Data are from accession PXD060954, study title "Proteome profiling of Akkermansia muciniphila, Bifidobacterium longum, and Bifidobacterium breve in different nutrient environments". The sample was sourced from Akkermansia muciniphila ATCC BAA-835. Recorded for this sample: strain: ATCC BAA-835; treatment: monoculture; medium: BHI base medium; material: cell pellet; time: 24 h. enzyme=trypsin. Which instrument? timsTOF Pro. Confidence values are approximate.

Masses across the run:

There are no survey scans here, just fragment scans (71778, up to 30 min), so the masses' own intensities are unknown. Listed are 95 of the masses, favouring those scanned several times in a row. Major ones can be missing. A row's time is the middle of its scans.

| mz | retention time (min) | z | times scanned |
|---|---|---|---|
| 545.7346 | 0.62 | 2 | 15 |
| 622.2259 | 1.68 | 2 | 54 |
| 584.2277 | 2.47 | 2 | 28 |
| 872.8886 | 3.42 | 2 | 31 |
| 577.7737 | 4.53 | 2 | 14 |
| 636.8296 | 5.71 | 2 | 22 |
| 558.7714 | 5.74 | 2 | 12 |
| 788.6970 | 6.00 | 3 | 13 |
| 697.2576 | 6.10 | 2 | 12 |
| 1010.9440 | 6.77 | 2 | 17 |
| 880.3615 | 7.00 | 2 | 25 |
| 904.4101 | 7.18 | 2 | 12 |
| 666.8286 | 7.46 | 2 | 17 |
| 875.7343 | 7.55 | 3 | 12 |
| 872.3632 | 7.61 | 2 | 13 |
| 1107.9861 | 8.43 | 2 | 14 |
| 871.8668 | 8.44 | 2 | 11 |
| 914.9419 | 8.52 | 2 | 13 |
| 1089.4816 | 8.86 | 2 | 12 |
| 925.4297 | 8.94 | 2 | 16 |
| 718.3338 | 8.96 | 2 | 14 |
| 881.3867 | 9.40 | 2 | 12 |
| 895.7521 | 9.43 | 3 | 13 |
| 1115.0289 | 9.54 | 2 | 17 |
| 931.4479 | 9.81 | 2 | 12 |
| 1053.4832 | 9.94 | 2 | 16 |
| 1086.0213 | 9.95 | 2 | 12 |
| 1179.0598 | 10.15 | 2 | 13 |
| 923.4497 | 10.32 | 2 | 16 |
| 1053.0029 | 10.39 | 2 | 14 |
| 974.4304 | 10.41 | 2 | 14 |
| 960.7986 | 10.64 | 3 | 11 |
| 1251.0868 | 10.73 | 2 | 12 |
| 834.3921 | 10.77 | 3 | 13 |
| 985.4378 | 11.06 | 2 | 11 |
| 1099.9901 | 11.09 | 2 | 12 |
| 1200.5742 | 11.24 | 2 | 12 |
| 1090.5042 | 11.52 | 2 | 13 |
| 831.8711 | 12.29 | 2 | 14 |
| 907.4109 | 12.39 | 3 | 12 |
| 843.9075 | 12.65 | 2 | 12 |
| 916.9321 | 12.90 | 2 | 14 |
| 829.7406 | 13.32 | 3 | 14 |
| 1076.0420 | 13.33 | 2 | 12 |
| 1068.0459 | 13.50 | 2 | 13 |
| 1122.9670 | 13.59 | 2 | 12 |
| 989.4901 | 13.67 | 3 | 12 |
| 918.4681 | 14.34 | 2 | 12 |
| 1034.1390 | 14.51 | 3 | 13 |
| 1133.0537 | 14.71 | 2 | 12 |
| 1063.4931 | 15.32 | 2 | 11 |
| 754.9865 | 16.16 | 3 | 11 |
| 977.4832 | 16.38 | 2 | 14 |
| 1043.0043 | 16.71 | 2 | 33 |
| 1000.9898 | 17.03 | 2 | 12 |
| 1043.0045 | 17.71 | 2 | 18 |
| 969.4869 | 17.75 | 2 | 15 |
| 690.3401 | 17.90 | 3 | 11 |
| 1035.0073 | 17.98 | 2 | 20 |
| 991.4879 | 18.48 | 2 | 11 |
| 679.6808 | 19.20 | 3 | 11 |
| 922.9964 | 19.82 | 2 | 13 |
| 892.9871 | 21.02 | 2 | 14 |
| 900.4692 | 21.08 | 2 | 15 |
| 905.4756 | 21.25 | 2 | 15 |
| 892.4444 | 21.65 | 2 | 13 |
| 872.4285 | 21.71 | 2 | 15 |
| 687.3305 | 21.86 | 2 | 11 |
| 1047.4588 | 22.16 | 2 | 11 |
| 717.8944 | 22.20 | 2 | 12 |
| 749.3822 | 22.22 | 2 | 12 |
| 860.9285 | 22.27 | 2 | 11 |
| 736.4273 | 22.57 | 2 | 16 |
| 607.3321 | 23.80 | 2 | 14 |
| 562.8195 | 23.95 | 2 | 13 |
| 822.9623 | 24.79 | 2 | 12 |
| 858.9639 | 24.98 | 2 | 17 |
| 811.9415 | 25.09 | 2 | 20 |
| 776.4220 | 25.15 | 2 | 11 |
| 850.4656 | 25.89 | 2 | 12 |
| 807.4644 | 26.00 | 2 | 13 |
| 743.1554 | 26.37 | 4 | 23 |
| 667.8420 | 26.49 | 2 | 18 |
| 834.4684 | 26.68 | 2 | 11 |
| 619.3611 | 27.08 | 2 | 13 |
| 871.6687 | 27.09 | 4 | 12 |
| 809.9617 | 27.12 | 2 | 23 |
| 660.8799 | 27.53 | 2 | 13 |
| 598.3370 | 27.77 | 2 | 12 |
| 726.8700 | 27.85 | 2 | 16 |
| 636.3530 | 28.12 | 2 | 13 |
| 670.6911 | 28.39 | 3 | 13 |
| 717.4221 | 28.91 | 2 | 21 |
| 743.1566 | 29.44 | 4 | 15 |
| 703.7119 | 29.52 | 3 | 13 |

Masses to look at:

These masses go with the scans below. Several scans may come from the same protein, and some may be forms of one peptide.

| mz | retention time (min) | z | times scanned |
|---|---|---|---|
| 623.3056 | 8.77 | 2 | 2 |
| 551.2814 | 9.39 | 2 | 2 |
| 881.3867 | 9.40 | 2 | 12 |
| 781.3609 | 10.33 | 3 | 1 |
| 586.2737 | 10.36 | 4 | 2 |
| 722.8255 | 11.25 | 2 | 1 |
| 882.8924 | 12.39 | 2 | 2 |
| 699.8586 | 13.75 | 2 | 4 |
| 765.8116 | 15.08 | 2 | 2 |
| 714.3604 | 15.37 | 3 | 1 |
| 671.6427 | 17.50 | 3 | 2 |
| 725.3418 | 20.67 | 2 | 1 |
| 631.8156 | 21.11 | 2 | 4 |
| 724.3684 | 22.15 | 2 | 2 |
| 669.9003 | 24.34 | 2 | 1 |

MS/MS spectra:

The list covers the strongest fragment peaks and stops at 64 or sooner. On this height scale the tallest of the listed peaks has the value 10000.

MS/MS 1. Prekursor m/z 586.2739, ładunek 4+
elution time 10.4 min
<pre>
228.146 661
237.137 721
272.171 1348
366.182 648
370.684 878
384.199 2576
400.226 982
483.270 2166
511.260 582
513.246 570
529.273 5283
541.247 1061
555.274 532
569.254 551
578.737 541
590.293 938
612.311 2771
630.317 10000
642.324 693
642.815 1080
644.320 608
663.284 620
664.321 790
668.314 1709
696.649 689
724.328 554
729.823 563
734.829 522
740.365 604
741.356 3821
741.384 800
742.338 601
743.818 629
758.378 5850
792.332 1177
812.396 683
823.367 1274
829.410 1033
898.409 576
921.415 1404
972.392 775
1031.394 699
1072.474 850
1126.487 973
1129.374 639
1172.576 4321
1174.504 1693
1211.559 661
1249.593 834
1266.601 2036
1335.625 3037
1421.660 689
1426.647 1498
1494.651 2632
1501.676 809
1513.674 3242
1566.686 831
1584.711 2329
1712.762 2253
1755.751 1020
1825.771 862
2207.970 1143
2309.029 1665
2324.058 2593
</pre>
Annotation: 272.171 y2 | 400.226 y3 | 529.273 y4 | 630.317 y5 | 758.378 y6 | 829.410 y7 | 237.137 b2 | 384.199 b3 | 483.270 b4 | 612.311 b5 | 590.293 b10++ | 1266.601 b11 | 1426.647 b12 | 1513.674 b13 | 1584.711 b14 | 1712.762 b15 | 511.260 y4-H2O | 740.365 y6-H2O | 741.356 y6-NH3 | 370.684 y6-H2O++ | 812.396 y7-NH3 | 921.415 y16-H2O++ | 1249.593 b11-NH3 | 1566.686 b14-H2O | 898.409 b16-H2O++ | 513.246 int(HFVE)
Top hit: VHFVEPGRPC(+57.02)SC(+57.02)SAQTEQPR - 99%

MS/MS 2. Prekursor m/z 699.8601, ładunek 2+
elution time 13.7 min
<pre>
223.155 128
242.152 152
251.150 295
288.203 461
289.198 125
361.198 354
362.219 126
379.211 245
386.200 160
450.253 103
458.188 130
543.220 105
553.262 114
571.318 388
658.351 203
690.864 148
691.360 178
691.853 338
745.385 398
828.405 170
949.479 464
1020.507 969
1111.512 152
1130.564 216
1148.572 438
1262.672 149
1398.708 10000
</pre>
Annotation: 288.203 y2 | 571.318 y5 | 658.351 y6 | 745.385 y7 | 949.479 y9 | 1020.507 y10 | 1148.572 y11 | 251.150 b2 | 379.211 b3 | 450.253 b4 | 828.405 b8 | 1111.512 b11 | 386.200 y3-NH3 | 1130.564 y11-H2O | 361.198 b3-H2O | 223.155 a2 | 690.864 p-H2O++ | 691.360 p-NH3++ | 1398.708 p
Top hit: HLQAGFSSPADLR - 99%

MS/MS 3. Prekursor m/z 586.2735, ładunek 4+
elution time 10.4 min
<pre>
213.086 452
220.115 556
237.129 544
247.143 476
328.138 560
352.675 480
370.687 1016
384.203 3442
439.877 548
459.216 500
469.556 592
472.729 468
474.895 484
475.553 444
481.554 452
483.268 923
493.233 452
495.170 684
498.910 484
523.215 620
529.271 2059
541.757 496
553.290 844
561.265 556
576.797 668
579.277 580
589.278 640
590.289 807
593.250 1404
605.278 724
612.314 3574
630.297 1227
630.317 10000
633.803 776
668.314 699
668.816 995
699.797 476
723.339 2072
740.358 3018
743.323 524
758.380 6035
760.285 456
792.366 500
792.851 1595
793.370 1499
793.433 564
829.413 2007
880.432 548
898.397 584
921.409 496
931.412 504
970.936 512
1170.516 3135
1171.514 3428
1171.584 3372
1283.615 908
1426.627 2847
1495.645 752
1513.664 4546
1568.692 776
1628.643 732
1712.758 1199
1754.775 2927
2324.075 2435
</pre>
Same precursor as scan 1 and at about the same time. Recurring here: scan 1's b10++, b12, b13, b15, y4, y5, y6 and y7.
Annotation: 529.271 y4 | 630.317 y5 | 758.380 y6 | 829.413 y7 | 384.203 b3 | 483.268 b4 | 612.314 b5 | 590.289 b10++ | 633.803 b11++ | 1426.627 b12 | 1513.664 b13 | 792.851 b14++ | 1712.758 b15 | 605.278 b16+++ | 740.358 y6-H2O | 370.687 y6-H2O++ | 921.409 y16-H2O++ | 970.936 y17-H2O++ | 1495.645 b13-H2O | 898.397 b16-H2O++ | 247.143 int(FV)
Top hit: VHFVEPGRPC(+57.02)SC(+57.02)SAQTEQPR - 99%

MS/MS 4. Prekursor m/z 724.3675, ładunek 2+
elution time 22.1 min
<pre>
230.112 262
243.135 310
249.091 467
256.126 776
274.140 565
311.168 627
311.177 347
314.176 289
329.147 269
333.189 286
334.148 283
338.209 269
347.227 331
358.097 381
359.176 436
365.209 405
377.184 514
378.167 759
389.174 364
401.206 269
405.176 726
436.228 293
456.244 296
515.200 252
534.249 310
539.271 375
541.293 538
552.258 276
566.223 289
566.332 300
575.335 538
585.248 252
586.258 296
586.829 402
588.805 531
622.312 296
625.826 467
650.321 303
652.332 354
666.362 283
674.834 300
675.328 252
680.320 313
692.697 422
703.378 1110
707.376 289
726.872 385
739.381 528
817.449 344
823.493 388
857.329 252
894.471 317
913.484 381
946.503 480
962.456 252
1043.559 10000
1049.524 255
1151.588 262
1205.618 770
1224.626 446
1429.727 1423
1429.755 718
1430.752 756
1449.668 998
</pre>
Annotation: 347.227 y3 | 575.335 y5 | 817.449 y7 | 946.503 y8 | 1043.559 y9 | 674.834 y12++ | 274.140 b3 | 405.176 b4 | 622.312 y11-H2O++ | 256.126 b3-H2O | 377.184 a4
Top hit: VSSMPELEDLLSK - 99%

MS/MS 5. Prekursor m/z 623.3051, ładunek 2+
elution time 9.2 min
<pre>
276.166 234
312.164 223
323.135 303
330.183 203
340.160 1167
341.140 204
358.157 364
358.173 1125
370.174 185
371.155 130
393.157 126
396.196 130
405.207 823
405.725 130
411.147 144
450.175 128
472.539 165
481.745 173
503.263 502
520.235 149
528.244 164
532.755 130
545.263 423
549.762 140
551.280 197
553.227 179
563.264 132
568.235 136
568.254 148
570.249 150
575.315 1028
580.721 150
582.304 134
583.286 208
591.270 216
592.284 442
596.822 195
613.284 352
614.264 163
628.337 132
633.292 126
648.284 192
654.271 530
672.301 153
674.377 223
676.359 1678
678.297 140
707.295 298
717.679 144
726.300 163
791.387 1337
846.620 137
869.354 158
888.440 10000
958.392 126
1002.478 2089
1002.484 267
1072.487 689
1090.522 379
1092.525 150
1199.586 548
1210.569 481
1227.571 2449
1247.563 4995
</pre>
Annotation: 276.166 y2 | 405.207 y3 | 575.315 y5 | 676.359 y6 | 791.387 y7 | 396.196 y7++ | 888.440 y8 | 1002.484 y9 | 545.263 y10++ | 358.173 b4 | 570.249 b6 | 1072.487 y10-NH3 | 340.160 b4-H2O | 341.140 b4-NH3 | 553.227 b6-NH3 | 654.271 b7-NH3 | 613.284 int(PDTAVE)
Top hit: GVSNPDTAVETR - 99%

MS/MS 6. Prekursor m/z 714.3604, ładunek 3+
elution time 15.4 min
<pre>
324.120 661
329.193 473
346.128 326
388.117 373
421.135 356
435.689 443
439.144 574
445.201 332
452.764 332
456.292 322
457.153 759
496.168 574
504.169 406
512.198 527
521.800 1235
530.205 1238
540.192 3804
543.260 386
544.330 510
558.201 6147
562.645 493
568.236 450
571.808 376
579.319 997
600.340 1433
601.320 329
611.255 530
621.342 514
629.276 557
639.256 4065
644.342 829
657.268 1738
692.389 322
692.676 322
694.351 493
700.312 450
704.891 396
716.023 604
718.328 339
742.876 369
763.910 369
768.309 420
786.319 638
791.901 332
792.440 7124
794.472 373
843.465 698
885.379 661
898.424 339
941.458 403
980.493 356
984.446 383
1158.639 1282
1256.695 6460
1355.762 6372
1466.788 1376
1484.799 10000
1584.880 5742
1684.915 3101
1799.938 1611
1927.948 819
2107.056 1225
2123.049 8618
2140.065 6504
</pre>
Annotation: -
Top hit: not identified

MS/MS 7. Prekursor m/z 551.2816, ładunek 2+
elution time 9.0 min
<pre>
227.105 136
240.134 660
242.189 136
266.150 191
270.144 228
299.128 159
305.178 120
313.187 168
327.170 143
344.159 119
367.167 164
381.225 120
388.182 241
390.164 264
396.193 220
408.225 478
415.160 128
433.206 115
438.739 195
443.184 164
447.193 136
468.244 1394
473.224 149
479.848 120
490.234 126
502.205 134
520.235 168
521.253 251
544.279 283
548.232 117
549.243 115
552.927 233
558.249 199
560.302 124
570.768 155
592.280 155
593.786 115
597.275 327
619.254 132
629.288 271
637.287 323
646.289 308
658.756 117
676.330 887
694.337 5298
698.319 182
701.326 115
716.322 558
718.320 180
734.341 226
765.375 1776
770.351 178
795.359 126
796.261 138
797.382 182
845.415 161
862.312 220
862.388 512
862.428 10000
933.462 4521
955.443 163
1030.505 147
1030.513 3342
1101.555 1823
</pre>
Annotation: 305.178 y3 | 468.244 y4 | 694.337 y6 | 765.375 y7 | 862.428 y8 | 933.462 y9 | 1030.513 y10 | 240.134 b3 | 408.225 b5 | 797.382 b8 | 955.443 b10 | 676.330 y6-H2O | 1101.555 p | 266.150 int(PAP) | 390.164 int(PEY) | 548.232 int(PEYSA)
Top hit: APAPAPEYSAK - 99%

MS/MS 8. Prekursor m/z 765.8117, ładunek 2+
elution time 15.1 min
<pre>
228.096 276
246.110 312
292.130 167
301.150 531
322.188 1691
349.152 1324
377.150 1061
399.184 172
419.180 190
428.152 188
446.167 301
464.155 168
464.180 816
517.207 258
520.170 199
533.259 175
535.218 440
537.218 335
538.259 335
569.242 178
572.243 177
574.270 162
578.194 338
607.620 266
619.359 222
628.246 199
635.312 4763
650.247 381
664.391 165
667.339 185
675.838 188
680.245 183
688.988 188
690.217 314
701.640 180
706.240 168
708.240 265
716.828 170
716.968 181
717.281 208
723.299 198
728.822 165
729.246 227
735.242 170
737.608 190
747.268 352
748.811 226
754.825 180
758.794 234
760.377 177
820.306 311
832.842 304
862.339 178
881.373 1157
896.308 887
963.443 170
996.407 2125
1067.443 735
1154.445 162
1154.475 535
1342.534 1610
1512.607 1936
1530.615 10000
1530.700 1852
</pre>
Annotation: 322.188 y2 | 538.259 y4 | 635.312 y5 | 881.373 y7 | 996.407 y8 | 1067.443 y9 | 1154.475 y10 | 1342.534 y12 | 246.110 b3 | 377.150 b4 | 464.180 b5 | 535.218 b6 | 650.247 b7 | 896.308 b9 | 228.096 b3-H2O | 446.167 b5-H2O | 517.207 b6-H2O | 747.268 b8-H2O | 349.152 a4 | 1530.615 p
Top hit: STGMSADDMPSEFR - 99%

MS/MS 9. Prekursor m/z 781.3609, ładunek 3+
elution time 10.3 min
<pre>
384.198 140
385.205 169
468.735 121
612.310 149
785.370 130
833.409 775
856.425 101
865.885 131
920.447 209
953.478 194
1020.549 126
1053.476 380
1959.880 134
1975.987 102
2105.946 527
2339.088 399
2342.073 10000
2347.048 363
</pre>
Annotation: 865.885 y15++ | 2105.946 y18 | 1053.476 y18++ | 384.198 b3 | 612.310 b5 | 2342.073 p
Top hit: VHFVEPGRPC(+57.02)SC(+57.02)SAQTEQPR - 60%

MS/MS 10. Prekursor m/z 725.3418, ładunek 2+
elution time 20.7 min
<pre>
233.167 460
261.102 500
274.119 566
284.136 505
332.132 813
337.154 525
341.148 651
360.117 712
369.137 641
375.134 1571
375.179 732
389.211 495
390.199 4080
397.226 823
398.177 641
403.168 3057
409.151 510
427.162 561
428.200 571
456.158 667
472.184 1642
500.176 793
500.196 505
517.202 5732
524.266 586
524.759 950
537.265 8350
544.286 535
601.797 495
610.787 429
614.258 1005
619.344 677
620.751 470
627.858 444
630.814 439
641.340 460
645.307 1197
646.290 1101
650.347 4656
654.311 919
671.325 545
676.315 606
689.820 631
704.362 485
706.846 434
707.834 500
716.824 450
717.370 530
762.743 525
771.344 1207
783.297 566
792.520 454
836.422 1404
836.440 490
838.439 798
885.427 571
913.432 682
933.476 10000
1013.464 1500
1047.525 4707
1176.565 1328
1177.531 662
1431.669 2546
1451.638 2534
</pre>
Annotation: 390.199 y4 | 537.265 y5 | 650.347 y6 | 836.422 y7 | 933.476 y8 | 1047.525 y9 | 524.266 y9++ | 1176.565 y10 | 654.311 y11++ | 689.820 y12++ | 274.119 b3 | 403.168 b4 | 517.202 b5 | 614.258 b6 | 913.432 b8 | 645.307 y11-H2O++ | 500.176 b5-NH3 | 885.427 a8 | 716.824 p-NH3++ | 375.134 int(MEN) | 472.184 int(MENP) | 544.286 int(PWIF)
Top hit: AAMENPWIFGDAK - 99%

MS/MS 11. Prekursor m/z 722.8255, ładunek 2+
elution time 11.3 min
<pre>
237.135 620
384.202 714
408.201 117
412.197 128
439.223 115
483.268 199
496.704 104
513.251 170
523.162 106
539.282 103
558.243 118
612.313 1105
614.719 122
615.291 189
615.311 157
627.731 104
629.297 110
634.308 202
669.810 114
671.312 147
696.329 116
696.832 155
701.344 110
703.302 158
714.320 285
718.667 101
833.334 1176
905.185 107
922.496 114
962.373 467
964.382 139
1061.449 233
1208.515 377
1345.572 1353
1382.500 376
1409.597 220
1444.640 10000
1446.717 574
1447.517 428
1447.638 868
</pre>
Relative to scan 3, the neutral mass is about 897.43 Da lighter. Recurring here: that scan's b3, b4 and b5.
Annotation: 523.162 y4 | 833.334 y7 | 962.373 y8 | 1061.449 y9 | 1208.515 y10 | 1345.572 y11 | 237.135 b2 | 384.202 b3 | 483.268 b4 | 612.313 b5 | 922.496 b8 | 1444.640 p
Top hit: VHFVEPGRPC(+57.02)SC(+57.02) - 99%

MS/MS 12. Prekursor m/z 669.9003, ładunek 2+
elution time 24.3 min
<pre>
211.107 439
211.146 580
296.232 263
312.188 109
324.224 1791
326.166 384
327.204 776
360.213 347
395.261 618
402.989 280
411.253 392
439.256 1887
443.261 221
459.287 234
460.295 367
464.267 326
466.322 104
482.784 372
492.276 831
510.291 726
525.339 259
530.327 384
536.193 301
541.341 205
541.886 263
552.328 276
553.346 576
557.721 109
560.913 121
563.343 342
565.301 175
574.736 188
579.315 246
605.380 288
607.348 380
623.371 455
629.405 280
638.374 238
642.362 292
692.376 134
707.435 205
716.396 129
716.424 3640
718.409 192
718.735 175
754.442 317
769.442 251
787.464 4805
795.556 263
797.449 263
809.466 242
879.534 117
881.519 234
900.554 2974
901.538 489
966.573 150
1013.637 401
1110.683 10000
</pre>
Annotation: 459.287 y5 | 530.327 y6 | 629.405 y7 | 716.424 y8 | 787.464 y9 | 900.554 y10 | 1013.637 y11 | 1110.683 y12 | 326.166 b3 | 439.256 b4 | 552.328 b5 | 623.371 b6 | 809.466 b8 | 769.442 y9-H2O | 211.107 b2-H2O | 324.224 int(LPL) | 395.261 int(PLLA)
Top hit: DLPLLASVAGGVVK - 99%

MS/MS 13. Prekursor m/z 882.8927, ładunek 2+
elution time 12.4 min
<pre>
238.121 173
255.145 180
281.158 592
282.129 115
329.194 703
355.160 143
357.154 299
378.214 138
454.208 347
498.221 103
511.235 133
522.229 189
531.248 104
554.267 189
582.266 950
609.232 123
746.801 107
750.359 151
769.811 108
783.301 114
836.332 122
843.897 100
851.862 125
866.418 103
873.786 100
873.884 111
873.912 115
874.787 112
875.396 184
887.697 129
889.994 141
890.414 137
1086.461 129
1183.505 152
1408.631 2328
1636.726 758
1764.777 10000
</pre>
Annotation: -
Top hit: no confident match

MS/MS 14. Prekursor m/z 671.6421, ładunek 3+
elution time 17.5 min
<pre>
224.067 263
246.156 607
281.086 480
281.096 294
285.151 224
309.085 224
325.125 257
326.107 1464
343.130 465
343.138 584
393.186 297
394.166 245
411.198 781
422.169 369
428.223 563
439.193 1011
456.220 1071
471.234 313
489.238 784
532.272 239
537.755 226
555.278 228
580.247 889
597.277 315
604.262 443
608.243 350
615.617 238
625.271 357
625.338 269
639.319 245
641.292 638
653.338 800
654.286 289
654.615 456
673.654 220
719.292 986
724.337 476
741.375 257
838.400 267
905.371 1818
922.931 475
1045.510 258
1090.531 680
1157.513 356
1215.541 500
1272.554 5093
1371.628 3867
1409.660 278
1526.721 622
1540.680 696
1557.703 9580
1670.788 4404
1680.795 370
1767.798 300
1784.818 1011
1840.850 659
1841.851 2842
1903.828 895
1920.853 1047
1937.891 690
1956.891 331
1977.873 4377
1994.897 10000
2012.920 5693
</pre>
Annotation: -
Top hit: not identified

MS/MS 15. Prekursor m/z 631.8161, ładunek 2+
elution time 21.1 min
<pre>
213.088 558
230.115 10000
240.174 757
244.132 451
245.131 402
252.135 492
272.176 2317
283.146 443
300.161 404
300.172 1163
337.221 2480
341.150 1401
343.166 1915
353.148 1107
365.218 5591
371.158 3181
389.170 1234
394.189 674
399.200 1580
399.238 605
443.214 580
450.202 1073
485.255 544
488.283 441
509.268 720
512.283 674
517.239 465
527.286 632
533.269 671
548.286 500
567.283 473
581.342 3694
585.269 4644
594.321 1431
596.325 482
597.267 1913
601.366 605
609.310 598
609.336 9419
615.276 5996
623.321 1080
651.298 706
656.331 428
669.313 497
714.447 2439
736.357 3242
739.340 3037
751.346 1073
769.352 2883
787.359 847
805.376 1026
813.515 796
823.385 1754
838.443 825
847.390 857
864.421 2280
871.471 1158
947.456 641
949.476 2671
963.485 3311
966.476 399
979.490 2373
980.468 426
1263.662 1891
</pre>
Annotation: -
Top hit: not identified

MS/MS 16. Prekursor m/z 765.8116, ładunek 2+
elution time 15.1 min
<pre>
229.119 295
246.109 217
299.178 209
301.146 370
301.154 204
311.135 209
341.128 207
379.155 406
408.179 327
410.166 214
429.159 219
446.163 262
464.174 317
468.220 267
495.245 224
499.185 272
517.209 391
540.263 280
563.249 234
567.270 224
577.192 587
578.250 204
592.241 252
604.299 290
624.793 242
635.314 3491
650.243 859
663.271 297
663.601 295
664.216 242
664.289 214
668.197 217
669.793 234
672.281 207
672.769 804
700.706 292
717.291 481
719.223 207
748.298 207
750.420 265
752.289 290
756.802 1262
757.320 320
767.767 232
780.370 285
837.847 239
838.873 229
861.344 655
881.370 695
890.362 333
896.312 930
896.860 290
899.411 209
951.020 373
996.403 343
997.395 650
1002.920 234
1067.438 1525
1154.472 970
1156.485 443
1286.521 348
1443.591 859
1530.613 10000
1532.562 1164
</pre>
Same precursor as scan 8 and at about the same time. The peaks in common include scan 8's b5, b7, b9, y5, y7, y8, y9 and y10.
Annotation: 635.314 y5 | 881.370 y7 | 996.403 y8 | 1067.438 y9 | 1154.472 y10 | 1443.591 y13 | 246.109 b3 | 464.174 b5 | 650.243 b7 | 896.312 b9 | 663.271 y12-NH3++ | 446.163 b5-H2O | 517.209 b6-H2O | 756.802 p-H2O++ | 1530.613 p
Top hit: STGMSADDMPSEFR - 99%

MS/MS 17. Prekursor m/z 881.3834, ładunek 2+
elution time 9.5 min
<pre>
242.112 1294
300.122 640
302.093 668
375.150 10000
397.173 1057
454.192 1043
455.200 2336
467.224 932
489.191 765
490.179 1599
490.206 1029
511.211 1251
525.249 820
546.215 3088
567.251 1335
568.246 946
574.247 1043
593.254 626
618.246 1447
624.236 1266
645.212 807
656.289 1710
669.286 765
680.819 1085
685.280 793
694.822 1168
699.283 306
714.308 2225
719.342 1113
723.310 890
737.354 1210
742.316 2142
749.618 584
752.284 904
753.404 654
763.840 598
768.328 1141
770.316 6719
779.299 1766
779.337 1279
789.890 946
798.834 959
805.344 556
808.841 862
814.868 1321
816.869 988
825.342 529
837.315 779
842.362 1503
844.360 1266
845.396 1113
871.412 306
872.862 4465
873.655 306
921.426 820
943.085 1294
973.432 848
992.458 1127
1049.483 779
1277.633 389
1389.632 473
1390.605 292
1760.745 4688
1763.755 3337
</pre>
Annotation: -
Top hit: none found

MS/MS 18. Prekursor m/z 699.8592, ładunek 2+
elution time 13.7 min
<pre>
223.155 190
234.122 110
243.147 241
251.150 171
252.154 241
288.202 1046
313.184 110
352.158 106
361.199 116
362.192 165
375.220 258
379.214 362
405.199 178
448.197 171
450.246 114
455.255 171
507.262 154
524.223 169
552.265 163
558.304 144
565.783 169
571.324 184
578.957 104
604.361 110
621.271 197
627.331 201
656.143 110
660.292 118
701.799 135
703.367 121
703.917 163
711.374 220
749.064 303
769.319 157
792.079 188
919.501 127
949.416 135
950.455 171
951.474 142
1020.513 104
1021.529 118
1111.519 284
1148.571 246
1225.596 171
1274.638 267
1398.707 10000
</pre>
Same precursor as scan 2 and at about the same time. The peaks in common include scan 2's b2, b3, b4, b11, y2, y5, y10 and y11.
Annotation: 288.202 y2 | 571.324 y5 | 1020.513 y10 | 1148.571 y11 | 251.150 b2 | 379.214 b3 | 450.246 b4 | 507.262 b5 | 1111.519 b11 | 565.783 y11-H2O++ | 361.199 b3-H2O | 223.155 a2 | 1398.707 p
Top hit: HLQAGFSSPADLR - 99%

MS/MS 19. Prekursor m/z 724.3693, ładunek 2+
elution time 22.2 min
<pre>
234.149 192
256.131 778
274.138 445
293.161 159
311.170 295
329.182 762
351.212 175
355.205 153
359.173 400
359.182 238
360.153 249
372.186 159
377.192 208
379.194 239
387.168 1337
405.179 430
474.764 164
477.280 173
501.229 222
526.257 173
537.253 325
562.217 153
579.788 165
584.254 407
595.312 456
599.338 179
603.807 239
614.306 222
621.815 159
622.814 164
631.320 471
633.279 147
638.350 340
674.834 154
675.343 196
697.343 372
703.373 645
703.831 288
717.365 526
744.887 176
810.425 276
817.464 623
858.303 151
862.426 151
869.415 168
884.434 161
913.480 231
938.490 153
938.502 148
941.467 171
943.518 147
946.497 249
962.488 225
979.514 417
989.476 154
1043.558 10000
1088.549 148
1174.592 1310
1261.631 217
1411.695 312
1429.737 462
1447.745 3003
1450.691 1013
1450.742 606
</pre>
The same precursor as scan 4 and at about the same time. Recurring here: that scan's b3, b4, y7, y8, y9 and y12++.
Annotation: 817.464 y7 | 946.497 y8 | 1043.558 y9 | 1174.592 y10 | 1261.631 y11 | 631.320 y11++ | 674.834 y12++ | 274.138 b3 | 405.179 b4 | 622.814 y11-NH3++ | 256.131 b3-H2O | 387.168 b4-H2O | 584.254 int(PELED) | 697.343 int(PELEDL)
Top hit: VSSMPELEDLLSK - 99%

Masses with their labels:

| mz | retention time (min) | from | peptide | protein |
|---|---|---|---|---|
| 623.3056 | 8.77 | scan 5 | GVSNPDTAVETR | Secreted protein (B2UNT1) |
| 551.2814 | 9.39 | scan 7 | APAPAPEYSAK | Secreted protein (B2UNT1) |
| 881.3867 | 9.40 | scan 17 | not assigned | - |
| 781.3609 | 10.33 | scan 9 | VHFVEPGRPC(+57.02)SC(+57.02)SAQTEQPR (uncertain) | Uncharacterized protein (B2UQF9), if the peptide is right |
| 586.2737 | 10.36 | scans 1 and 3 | VHFVEPGRPC(+57.02)SC(+57.02)SAQTEQPR | Uncharacterized protein (B2UQF9) |
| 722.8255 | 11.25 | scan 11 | VHFVEPGRPC(+57.02)SC(+57.02) | Uncharacterized protein (B2UQF9) |
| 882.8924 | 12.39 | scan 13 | not assigned | - |
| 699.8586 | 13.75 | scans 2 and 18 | HLQAGFSSPADLR | Uncharacterized protein (B2UMP9) |
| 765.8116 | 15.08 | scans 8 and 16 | STGMSADDMPSEFR | Secreted protein (B2UNT1) |
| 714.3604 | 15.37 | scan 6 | not assigned | - |
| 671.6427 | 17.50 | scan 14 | not assigned | - |
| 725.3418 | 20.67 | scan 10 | AAMENPWIFGDAK | tRNA-dihydrouridine synthase (B2ULM0) |
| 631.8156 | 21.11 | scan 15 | not assigned | - |
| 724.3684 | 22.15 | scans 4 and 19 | VSSMPELEDLLSK | tRNA-dihydrouridine synthase (B2ULM0) |
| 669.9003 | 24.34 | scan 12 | DLPLLASVAGGVVK | tRNA-dihydrouridine synthase (B2ULM0) |

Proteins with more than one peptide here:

- Scans 1, 3 and 11: 2 peptides of Uncharacterized protein (Amuc_0861, B2UQF9). These scans cover residues 45-64 of its 64 residues. Scan 9 may belong here too.
- Scans 4, 10, 12 and 19: 3 peptides of tRNA-dihydrouridine synthase (Amuc_1587, B2ULM0). These scans cover residues 125-138, 236-248 and 316-328 of its 334 residues.
- Scans 5, 7, 8 and 16: 3 peptides of Secreted protein (Amuc_1986, B2UNT1). These scans cover residues 20-30, 176-187 and 192-205 of its 217 residues.